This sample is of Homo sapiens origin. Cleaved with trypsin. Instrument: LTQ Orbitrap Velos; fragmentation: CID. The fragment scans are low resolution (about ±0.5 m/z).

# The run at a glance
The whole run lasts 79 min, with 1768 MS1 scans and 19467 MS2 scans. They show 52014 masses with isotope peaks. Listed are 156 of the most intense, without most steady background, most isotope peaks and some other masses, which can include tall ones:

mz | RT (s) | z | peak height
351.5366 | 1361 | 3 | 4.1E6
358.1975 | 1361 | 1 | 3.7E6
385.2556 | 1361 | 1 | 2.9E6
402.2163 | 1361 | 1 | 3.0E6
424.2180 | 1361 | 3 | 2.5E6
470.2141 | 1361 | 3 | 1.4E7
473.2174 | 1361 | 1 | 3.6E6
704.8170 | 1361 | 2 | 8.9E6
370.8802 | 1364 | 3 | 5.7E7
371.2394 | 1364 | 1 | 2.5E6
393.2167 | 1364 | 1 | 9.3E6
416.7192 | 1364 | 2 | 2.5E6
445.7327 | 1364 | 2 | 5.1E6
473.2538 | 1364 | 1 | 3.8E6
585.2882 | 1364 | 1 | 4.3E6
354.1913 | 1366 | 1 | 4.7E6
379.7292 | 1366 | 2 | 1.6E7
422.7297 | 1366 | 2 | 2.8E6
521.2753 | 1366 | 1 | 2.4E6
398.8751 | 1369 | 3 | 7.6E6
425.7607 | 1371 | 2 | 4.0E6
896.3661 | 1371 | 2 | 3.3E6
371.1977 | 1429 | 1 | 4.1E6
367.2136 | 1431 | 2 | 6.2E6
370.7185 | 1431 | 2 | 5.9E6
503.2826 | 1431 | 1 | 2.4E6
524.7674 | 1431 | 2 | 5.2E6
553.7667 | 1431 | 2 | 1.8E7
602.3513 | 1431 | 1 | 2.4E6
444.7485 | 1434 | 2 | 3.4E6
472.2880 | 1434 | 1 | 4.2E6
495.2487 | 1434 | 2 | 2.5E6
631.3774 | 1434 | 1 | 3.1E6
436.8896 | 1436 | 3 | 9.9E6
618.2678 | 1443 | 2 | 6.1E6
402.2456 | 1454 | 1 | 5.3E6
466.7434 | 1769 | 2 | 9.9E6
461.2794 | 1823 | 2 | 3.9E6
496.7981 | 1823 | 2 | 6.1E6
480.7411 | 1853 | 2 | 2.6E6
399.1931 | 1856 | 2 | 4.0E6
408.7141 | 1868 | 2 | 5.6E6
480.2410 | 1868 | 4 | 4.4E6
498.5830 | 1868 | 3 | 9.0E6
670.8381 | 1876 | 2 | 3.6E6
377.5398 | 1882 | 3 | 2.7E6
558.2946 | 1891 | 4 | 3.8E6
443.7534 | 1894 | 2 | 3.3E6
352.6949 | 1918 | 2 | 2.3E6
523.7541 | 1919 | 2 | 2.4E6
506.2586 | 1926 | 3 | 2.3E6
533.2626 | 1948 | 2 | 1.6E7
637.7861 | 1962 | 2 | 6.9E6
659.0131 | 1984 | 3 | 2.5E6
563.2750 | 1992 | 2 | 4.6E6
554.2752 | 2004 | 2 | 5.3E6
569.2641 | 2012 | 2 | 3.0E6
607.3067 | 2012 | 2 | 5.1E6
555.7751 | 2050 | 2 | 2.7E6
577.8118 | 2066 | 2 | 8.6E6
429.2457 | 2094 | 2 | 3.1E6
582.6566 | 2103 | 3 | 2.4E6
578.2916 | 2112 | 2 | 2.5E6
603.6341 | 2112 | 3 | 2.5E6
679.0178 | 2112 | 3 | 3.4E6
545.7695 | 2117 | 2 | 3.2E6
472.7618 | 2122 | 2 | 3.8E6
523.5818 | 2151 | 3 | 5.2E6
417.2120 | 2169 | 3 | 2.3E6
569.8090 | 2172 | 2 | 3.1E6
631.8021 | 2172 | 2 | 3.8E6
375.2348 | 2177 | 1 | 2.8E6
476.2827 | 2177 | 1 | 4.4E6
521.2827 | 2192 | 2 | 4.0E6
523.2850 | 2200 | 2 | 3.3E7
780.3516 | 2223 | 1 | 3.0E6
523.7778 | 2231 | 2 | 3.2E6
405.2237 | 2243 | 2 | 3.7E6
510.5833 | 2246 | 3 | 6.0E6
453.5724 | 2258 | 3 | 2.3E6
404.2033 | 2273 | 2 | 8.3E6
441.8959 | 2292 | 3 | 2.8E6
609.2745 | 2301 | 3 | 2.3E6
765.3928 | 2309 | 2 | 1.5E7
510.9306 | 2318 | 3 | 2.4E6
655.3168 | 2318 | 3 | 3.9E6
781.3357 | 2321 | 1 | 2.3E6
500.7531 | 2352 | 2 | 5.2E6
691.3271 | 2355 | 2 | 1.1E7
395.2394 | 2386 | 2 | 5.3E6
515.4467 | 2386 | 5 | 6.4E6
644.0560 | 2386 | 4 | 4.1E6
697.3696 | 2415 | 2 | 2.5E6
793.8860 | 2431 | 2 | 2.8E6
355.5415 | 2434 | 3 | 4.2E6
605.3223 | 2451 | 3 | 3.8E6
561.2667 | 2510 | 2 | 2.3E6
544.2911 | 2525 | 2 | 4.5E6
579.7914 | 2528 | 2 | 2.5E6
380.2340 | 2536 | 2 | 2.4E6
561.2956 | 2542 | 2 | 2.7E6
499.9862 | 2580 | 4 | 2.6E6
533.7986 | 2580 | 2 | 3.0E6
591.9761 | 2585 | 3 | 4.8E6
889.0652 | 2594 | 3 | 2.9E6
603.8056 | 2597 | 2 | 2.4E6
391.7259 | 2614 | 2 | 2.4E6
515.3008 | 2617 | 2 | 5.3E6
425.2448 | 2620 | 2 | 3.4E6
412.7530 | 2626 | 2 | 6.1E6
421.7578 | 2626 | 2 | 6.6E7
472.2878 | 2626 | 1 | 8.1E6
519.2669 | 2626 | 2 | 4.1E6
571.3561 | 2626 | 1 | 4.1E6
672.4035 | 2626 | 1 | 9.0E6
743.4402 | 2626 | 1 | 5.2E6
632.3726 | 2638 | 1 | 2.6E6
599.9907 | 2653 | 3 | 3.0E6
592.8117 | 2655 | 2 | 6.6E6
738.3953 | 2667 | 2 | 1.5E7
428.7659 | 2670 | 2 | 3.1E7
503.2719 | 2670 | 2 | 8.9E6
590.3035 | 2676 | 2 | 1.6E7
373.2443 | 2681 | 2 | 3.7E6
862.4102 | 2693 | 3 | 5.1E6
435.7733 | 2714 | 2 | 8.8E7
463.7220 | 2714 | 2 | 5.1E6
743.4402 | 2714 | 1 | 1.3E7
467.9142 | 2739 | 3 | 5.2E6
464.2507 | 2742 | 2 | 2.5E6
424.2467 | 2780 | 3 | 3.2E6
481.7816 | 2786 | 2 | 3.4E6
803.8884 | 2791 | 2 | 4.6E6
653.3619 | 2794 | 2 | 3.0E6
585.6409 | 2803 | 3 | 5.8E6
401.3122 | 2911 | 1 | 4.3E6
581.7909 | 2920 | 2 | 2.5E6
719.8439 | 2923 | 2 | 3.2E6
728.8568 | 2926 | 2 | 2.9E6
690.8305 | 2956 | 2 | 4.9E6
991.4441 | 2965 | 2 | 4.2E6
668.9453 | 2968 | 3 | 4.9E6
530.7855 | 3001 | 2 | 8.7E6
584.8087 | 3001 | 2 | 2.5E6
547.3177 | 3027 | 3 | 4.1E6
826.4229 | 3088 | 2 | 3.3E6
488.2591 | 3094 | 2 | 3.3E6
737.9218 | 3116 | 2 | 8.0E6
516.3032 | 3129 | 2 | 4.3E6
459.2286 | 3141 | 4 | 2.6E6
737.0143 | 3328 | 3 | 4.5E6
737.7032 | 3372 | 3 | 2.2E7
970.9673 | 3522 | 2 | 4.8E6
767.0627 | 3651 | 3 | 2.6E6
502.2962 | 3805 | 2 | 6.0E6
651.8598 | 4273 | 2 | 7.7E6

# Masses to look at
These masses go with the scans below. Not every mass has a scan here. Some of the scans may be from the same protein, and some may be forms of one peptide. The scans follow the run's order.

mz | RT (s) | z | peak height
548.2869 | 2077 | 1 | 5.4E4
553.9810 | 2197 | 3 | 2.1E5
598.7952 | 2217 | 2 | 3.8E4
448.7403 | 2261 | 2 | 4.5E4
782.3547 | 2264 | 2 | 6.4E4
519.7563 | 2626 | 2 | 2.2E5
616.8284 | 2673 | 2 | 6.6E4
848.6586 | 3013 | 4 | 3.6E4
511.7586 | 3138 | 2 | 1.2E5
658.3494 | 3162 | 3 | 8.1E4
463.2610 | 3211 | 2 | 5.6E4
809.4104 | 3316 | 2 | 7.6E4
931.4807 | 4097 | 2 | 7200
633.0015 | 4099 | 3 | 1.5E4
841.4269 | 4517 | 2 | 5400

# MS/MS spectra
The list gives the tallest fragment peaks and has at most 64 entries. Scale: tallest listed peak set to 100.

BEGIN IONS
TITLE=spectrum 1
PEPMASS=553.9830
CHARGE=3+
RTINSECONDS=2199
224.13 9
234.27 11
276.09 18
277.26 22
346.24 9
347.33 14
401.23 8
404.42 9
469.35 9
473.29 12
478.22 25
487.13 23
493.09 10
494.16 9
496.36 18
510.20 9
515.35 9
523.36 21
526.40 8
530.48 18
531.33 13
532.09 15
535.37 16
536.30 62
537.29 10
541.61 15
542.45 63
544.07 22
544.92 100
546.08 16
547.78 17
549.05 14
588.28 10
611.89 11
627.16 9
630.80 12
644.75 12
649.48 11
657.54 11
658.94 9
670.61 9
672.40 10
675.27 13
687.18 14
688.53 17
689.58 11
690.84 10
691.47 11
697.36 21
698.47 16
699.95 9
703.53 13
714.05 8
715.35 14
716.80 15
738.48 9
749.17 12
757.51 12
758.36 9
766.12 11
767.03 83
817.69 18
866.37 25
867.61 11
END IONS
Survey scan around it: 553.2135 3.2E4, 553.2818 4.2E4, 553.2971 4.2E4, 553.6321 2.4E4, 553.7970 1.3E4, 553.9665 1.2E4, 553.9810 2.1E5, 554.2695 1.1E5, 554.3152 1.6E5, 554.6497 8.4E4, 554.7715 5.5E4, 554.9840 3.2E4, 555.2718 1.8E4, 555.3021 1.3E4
Fragment assignments:
- y2, 234.27
- y3, 347.33
- y6, 688.53
- y7, 817.69
- y8++, 473.29
- y9++, 530.48
- b7, 715.35
- b9++, 487.13
- b12++, 657.54
- b13++, 714.05
- b10-H2O++ or y5-NH3, 542.45
- b14++ or y14-H2O++, 757.51
Sequence: KGQSSINKEEVILSK
Probability correct: 0.65
Next best: none
From: Outer kinetochore KNL1 complex subunit KNL1 (KNL1, Q8NG31), if the peptide is right

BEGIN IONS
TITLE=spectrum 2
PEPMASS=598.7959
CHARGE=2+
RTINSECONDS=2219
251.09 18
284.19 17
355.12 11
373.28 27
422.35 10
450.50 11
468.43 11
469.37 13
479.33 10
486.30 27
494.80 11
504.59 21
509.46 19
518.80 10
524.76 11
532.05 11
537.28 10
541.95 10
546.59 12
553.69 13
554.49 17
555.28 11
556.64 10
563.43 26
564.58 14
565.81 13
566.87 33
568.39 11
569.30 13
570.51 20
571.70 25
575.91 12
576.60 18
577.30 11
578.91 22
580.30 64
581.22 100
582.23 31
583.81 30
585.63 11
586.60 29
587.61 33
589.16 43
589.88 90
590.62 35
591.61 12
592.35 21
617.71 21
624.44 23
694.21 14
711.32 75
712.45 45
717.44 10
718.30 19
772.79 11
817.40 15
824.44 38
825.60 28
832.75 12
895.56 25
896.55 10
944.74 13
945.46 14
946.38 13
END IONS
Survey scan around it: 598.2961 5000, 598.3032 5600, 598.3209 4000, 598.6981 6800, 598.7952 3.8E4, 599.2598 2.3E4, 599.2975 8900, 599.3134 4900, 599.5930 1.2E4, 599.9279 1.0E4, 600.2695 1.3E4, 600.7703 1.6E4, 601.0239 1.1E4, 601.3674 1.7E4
Fragment assignments:
- y3, 422.35
- y5, 624.44
- y6, 711.32
- y7, 824.44
- y8, 895.56
- b4, 373.28
- b5, 486.30
- b3-H2O, 284.19
- b5-H2O, 468.43
- precursor-H2O++, 589.88
- y6 isotope, 712.45
- y8 isotope, 896.55
Sequence: STLALSDSQM[Oxidation]K
Probability correct: 0.99
Next best: none
From: General transcription factor 3C polypeptide 1 (GTF3C1, Q12789)

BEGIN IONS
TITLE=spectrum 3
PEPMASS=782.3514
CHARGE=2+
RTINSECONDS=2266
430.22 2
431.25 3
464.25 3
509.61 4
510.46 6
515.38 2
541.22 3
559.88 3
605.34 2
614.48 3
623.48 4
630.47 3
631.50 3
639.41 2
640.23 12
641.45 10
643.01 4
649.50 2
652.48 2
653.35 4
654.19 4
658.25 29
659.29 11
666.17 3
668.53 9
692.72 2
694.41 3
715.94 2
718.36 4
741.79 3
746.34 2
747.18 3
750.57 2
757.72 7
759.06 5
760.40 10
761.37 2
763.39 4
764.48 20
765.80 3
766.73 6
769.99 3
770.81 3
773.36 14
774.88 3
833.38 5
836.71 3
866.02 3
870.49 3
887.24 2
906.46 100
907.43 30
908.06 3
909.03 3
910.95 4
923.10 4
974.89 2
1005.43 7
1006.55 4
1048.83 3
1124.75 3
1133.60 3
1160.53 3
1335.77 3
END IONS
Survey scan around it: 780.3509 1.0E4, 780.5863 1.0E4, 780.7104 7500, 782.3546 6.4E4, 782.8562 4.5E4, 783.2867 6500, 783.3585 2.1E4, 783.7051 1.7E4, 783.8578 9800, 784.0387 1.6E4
Fragment assignments:
- y4, 464.25
- y6, 694.41
- y8, 906.46
- y9, 1005.43
- y10, 1133.60
- y12++, 668.53
- b4, 431.25
- b6, 658.25
- b8, 870.49
- b5-H2O, 541.22
- b6-H2O, 640.23
- precursor-H2O++, 773.36
- b6 isotope, 659.29
- y8 isotope, 907.43
- y9 isotope, 1006.55
Sequence: DLSDQVPDTESETK
Probability correct: 0.90
Next best: none
From: Complement C3 (C3, Q2UVX4, Bos taurus), a common contaminant

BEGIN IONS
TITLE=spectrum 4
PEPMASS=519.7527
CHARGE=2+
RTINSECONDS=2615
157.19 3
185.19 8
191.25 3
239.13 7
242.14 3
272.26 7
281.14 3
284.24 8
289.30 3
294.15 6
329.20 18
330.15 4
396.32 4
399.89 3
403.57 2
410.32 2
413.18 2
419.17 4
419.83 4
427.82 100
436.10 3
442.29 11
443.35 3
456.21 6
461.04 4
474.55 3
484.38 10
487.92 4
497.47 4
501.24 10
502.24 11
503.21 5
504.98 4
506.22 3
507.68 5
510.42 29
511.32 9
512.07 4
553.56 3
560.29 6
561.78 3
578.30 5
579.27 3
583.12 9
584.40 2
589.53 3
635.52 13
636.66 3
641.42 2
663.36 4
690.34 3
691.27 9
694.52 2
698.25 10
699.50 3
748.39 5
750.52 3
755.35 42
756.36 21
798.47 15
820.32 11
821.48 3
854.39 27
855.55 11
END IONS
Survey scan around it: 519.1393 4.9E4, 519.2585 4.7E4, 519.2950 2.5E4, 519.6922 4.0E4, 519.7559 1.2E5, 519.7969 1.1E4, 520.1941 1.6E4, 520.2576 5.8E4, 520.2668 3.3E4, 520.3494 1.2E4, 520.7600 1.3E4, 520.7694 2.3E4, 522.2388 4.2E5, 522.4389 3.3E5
Fragment assignments:
- y2, 289.30
- y3, 436.10
- y4, 583.12
- y5, 698.25
- y6, 755.35
- y7, 854.39
- y7++, 427.82
- y8++, 484.38
- b2, 185.19
- b3, 284.24
- b5, 456.21
- y6 isotope, 756.36
- y7 isotope, 855.55
Sequence: ALVGDFM[Oxidation]NR
Probability correct: 0.99
Next best: none
From: General transcription factor 3C polypeptide 1 (GTF3C1, Q12789)

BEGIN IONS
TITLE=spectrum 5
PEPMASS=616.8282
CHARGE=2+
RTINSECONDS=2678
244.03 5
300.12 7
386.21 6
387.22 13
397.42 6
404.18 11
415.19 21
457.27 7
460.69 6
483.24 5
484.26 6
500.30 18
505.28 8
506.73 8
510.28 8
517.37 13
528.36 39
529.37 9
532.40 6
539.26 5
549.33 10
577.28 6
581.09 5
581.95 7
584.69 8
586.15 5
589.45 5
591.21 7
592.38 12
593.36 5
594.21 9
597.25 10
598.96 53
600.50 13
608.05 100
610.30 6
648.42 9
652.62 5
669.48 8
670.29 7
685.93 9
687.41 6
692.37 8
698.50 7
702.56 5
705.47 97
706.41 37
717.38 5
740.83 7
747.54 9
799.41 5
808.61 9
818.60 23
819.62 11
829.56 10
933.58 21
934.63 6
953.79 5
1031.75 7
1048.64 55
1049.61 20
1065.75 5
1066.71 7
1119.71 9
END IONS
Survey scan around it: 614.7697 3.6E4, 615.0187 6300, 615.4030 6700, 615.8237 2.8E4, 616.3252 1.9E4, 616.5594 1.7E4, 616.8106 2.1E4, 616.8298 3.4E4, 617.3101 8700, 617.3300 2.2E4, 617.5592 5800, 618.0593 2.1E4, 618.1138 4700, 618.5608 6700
Fragment assignments: none
Sequence: unassigned

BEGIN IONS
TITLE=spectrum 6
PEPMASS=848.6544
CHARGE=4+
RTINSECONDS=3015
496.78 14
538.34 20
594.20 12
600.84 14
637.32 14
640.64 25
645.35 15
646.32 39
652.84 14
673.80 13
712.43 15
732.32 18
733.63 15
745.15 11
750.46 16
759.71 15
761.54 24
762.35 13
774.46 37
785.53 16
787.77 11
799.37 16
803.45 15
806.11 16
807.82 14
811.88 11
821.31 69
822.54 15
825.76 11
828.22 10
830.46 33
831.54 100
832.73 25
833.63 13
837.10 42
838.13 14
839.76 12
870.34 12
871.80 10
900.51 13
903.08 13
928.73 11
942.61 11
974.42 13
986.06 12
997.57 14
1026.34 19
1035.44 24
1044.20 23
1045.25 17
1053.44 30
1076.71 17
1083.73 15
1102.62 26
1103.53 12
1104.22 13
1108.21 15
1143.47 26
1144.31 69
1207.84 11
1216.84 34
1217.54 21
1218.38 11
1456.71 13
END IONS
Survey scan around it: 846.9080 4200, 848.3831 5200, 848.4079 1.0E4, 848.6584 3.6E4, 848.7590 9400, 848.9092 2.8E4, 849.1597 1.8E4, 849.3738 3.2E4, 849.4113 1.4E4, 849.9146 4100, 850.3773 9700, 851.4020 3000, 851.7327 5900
Fragment assignments:
- y8, 831.54
- y17+++, 646.32
- y18++, 1026.34
- y19+++, 733.63
- b18++, 1102.62
- b20++, 1216.84
- y9-NH3, 942.61
- y8 isotope, 832.73
Sequence: FSDTTQDREIFDHHTEEDIDKSANSVLIK as its M+1 isotope
Probability correct: 0.70
Next best: FSDTTQDREIFDHHTEEDIDKSAN[Deamidated]SVLIK, probability 0.05
A deamidated peptide is hard to tell from a heavier isotope of the unmodified one.
From: Outer kinetochore KNL1 complex subunit KNL1 (KNL1, Q8NG31), if the peptide is right

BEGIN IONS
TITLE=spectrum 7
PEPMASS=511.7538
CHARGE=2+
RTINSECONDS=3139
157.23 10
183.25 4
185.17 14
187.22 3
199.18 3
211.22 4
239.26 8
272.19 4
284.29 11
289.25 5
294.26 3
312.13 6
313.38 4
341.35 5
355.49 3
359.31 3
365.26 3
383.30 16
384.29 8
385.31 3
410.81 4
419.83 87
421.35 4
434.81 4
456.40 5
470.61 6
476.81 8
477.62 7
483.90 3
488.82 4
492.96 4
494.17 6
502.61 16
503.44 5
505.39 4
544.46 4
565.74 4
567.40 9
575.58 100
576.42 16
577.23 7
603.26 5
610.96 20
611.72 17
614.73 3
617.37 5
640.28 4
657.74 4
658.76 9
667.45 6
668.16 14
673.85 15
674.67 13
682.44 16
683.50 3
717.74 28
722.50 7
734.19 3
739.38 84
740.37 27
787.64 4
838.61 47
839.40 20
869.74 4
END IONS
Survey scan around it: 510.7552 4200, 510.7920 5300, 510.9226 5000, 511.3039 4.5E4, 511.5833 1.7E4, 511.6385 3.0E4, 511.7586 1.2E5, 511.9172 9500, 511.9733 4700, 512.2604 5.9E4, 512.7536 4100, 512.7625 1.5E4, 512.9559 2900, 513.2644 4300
Compared with scan 4, this peptide measures about 16.00 Da lighter. Recurring here: that scan's b2, b3, b5 and y2. Moved by the same mass, divided by the ion's charge: scan 4's y4 to 567.40, y5 to 682.44, y6 to 739.38, y7 to 838.61, y7++ to 419.83.
Fragment assignments:
- y2, 289.25
- y4, 567.40
- y5, 682.44
- y6, 739.38
- y7, 838.61
- y7++, 419.83
- b2, 185.17
- b3, 284.29
- b4, 341.35
- b5, 456.40
- y2-NH3, 272.19
- a2 or y1-H2O, 157.23
- y5 isotope, 683.50
- y6 isotope, 740.37
Sequence: ALVGDFMNR
Probability correct: 0.99
Next best: none
From: General transcription factor 3C polypeptide 1 (GTF3C1, Q12789)

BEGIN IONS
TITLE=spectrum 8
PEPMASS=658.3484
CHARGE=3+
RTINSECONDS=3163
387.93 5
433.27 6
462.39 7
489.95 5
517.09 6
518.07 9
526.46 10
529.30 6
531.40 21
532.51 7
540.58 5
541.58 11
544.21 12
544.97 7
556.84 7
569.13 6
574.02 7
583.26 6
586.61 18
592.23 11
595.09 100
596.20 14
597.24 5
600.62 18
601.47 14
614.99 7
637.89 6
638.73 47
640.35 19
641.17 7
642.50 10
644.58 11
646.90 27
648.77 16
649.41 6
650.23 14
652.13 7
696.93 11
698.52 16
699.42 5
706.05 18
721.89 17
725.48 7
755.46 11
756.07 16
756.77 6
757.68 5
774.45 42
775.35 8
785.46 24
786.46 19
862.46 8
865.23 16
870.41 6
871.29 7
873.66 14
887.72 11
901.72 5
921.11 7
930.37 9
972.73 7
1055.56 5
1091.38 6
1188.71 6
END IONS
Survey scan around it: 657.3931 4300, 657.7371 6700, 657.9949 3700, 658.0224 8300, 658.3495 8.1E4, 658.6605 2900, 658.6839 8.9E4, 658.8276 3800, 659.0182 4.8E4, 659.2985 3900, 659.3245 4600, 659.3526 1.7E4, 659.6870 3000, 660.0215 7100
Fragment assignments:
- y5, 531.40
- y7, 774.45
- y7++, 387.93
- y9++, 518.07
- y11, 1188.71
- y11++, 595.09
- y12++, 638.73
- y16++, 873.66
- y17++, 930.37
- b6, 698.52
- b7, 785.46
- b10++, 544.21
- b11++, 600.62
- b13++, 721.89
- y6-H2O, 642.50
- y17-H2O++, 921.11
- y5 isotope, 532.51
- b6 isotope, 699.42
- y7 isotope, 775.35
Sequence: NIKDVQSPGFLNEPLSSK
Probability correct: 0.99
Next best: none
From: Outer kinetochore KNL1 complex subunit KNL1 (KNL1, Q8NG31)

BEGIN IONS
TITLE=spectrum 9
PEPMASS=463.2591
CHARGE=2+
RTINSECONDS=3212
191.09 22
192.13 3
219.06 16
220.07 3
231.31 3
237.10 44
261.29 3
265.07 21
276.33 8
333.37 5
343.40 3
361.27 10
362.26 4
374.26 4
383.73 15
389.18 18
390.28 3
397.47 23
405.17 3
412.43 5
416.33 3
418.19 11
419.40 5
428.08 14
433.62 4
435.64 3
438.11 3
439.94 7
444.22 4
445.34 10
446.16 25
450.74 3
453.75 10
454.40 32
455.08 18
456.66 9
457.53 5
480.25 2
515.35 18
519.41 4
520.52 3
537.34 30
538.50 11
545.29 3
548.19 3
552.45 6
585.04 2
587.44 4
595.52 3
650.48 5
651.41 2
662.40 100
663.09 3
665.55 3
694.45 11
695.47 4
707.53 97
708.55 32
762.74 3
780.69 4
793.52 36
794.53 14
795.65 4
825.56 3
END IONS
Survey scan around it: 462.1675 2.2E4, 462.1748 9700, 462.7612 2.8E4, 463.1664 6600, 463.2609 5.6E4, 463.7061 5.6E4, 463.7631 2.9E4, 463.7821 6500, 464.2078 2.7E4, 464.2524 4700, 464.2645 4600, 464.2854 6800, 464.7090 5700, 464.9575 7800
Fragment assignments:
- y2, 261.29
- y3, 374.26
- y4, 537.34
- y5, 650.48
- y6, 707.53
- y7++, 428.08
- b2, 219.06
- b3, 276.33
- b4, 389.18
- b5, 552.45
- b6, 665.55
- a2, 191.09
- a4, 361.27
- precursor-H2O++, 454.40
- precursor-NH3++, 455.08
- b4 isotope, 390.28
- y4 isotope, 538.50
- y5 isotope, 651.41
- y6 isotope, 708.55
Sequence: AFGIYLNK
Probability correct: 0.99
Next best: none
From: Outer kinetochore KNL1 complex subunit KNL1 (KNL1, Q8NG31)

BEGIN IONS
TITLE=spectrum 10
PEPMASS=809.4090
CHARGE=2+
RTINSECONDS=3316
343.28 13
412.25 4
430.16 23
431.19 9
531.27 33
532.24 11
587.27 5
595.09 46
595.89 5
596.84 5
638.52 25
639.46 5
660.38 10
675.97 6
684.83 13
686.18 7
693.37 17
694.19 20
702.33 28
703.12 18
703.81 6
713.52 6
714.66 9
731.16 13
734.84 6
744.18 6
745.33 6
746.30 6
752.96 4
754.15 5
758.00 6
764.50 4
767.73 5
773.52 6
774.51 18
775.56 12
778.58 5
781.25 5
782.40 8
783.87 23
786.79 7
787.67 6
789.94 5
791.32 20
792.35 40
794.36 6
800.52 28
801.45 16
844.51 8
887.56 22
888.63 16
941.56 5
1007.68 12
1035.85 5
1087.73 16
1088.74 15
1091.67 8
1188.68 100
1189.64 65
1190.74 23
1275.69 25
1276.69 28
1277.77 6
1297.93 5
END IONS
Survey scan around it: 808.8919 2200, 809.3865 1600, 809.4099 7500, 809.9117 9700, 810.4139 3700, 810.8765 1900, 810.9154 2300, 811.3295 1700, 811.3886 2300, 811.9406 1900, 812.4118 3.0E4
Against scan 8, the neutral mass is about 355.22 Da lighter. Shared peaks include that scan's y5, y7, y11, y11++ and y12++. Shifted by that mass: that scan's b6 to 343.28 (b3 here), b7 to 430.16 (b4 here).
Fragment assignments:
- y5, 531.27
- y6, 660.38
- y7, 774.51
- y8, 887.56
- y10, 1091.67
- y11, 1188.68
- y11++, 595.09
- y12, 1275.69
- y12++, 638.52
- y13++, 702.33
- b3, 343.28
- b4, 430.16
- b7, 731.16
- b8, 844.51
- b10, 1087.73
- b4-H2O, 412.25
- b7-H2O, 713.52
- b9-NH3, 941.56
- precursor-H2O++, 800.52
- b4 isotope, 431.19
- y5 isotope, 532.24
- y11 isotope, 1189.64
Sequence: DVQSPGFLNEPLSSK
Probability correct: 0.99
Next best: none
From: Outer kinetochore KNL1 complex subunit KNL1 (KNL1, Q8NG31)

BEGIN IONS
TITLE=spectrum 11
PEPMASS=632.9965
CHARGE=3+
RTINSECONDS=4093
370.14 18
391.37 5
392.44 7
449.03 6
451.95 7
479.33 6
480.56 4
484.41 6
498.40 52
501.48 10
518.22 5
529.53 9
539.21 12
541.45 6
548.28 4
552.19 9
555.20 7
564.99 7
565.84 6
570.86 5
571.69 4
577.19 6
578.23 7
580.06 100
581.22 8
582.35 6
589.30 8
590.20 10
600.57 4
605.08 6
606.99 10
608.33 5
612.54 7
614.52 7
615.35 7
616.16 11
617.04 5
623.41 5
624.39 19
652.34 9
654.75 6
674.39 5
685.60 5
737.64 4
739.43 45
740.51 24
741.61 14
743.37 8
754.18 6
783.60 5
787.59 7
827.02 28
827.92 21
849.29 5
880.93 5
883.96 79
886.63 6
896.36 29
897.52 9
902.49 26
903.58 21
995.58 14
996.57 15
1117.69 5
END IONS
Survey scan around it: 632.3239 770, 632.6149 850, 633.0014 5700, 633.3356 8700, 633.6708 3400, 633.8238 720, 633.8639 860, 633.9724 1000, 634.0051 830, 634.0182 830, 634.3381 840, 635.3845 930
Fragment assignments:
- y4, 529.53
- y6, 739.43
- y6++, 370.14
- y7, 902.49
- y8++, 501.48
- y10++, 623.41
- b5, 539.21
- b6, 652.34
- b8, 896.36
- b9, 995.58
- b9++, 498.40
- b10++, 580.06
- b14++, 827.02
- y5-H2O or a6, 624.39
- y6 isotope, 740.51
- b8 isotope, 897.52
Sequence: RDPVALEDVYPIHM[Oxidation]IL
Probability correct: 0.98
Next best: none
From: General transcription factor 3C polypeptide 1 (GTF3C1, Q12789)

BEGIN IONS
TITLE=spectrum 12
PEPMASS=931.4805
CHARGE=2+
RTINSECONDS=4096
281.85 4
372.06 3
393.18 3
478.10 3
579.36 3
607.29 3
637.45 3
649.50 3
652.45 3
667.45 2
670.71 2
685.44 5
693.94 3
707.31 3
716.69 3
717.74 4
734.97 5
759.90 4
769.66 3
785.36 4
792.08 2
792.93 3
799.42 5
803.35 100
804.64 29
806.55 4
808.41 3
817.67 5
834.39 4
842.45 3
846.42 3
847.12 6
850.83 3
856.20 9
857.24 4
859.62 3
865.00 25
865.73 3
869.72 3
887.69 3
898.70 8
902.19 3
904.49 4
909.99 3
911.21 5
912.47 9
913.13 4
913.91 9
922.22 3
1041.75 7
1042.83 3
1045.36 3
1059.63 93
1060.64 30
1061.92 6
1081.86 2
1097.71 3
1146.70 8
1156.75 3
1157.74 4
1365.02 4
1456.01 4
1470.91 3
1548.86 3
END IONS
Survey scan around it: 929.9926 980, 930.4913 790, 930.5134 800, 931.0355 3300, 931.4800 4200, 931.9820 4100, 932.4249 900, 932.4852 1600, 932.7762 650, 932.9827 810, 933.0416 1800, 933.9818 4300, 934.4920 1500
Fragment assignments:
- y8, 803.35
- y11, 1146.70
- b7, 716.69
- b8, 817.67
- b10, 1059.63
- b11, 1156.75
- b14, 1456.01
- b17++, 865.00
- b9-H2O, 912.47
- b10-H2O, 1041.75
- b17-H2O++, 856.20
- b10-H2O isotope, 1042.83
- b10 isotope, 1060.64
Sequence: AAHLPLLTIEPPSDSSVD
Probability correct: 0.90
Next best: none
From: IQ motif and SEC7 domain-containing protein 2 (IQSEC2, Q5JU85)

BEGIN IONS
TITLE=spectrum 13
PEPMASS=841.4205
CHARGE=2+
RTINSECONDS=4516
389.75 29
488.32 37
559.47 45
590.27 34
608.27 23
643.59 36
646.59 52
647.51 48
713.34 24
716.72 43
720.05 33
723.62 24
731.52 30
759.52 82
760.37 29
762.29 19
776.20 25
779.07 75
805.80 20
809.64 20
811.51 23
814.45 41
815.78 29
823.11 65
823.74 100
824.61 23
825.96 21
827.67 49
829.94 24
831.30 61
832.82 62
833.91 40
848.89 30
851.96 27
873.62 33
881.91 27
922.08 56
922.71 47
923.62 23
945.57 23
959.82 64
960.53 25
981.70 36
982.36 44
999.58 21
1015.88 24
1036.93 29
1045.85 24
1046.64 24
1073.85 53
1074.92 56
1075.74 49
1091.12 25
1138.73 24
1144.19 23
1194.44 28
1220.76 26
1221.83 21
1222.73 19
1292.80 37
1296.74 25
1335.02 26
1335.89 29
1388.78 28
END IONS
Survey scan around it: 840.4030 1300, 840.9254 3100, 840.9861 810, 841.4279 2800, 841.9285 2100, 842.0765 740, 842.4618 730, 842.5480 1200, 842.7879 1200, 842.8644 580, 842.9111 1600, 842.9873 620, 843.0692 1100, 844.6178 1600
Fragment assignments:
- y4, 488.32
- y5, 559.47
- y6, 646.59
- y7, 759.52
- y9, 959.82
- y10, 1073.85
- y11, 1220.76
- y13, 1335.02
- b7, 608.27
- b9, 809.64
- b10, 922.71
- b14, 1292.80
- b15-NH3, 1388.78
- y7 isotope, 760.37
- b10 isotope, 923.62
- y11 isotope, 1221.83
Sequence: DSGSGGFNSLISAVLEK as its M+1 isotope
Probability correct: 0.70
Next best: DSGSGGFN[Deamidated]SLISAVLEK, probability 0.15
A deamidated peptide is hard to tell from a heavier isotope of the unmodified one.
From: Zinc finger and BTB domain-containing protein 40 (ZBTB40, Q9NUA8)

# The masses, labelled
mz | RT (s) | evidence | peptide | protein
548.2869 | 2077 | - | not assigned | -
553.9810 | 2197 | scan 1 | KGQSSINKEEVILSK (uncertain) | KNL1, if the peptide is right
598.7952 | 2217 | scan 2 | STLALSDSQM[Oxidation]K | GTF3C1
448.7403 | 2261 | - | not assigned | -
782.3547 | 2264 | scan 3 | DLSDQVPDTESETK | C3 of Bos taurus, a contaminant
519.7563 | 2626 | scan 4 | ALVGDFM[Oxidation]NR | GTF3C1
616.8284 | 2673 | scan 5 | not assigned | -
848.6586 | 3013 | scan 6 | FSDTTQDREIFDHHTEEDIDKSANSVLIK as its M+1 isotope (uncertain) | KNL1, if the peptide is right
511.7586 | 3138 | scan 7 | ALVGDFMNR | GTF3C1
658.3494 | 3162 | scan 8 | NIKDVQSPGFLNEPLSSK | KNL1
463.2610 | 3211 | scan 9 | AFGIYLNK | KNL1
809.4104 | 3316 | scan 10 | DVQSPGFLNEPLSSK | KNL1
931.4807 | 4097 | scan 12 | AAHLPLLTIEPPSDSSVD | IQSEC2
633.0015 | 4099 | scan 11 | RDPVALEDVYPIHM[Oxidation]IL | GTF3C1
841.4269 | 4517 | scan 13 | DSGSGGFNSLISAVLEK as its M+1 isotope (uncertain) | ZBTB40

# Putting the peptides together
- Scans 2, 4, 7 and 11: 3 peptides of General transcription factor 3C polypeptide 1 (GTF3C1, Q12789). These scans cover residues 89-104, 1345-1353 and 1435-1445 of its 2109 residues.
- Scans 8, 9 and 10: 3 peptides of Outer kinetochore KNL1 complex subunit KNL1 (KNL1, Q8NG31). These scans cover residues 1070-1087 and 1992-1999 of its 2342 residues. Scans 1 and 6 may belong here too.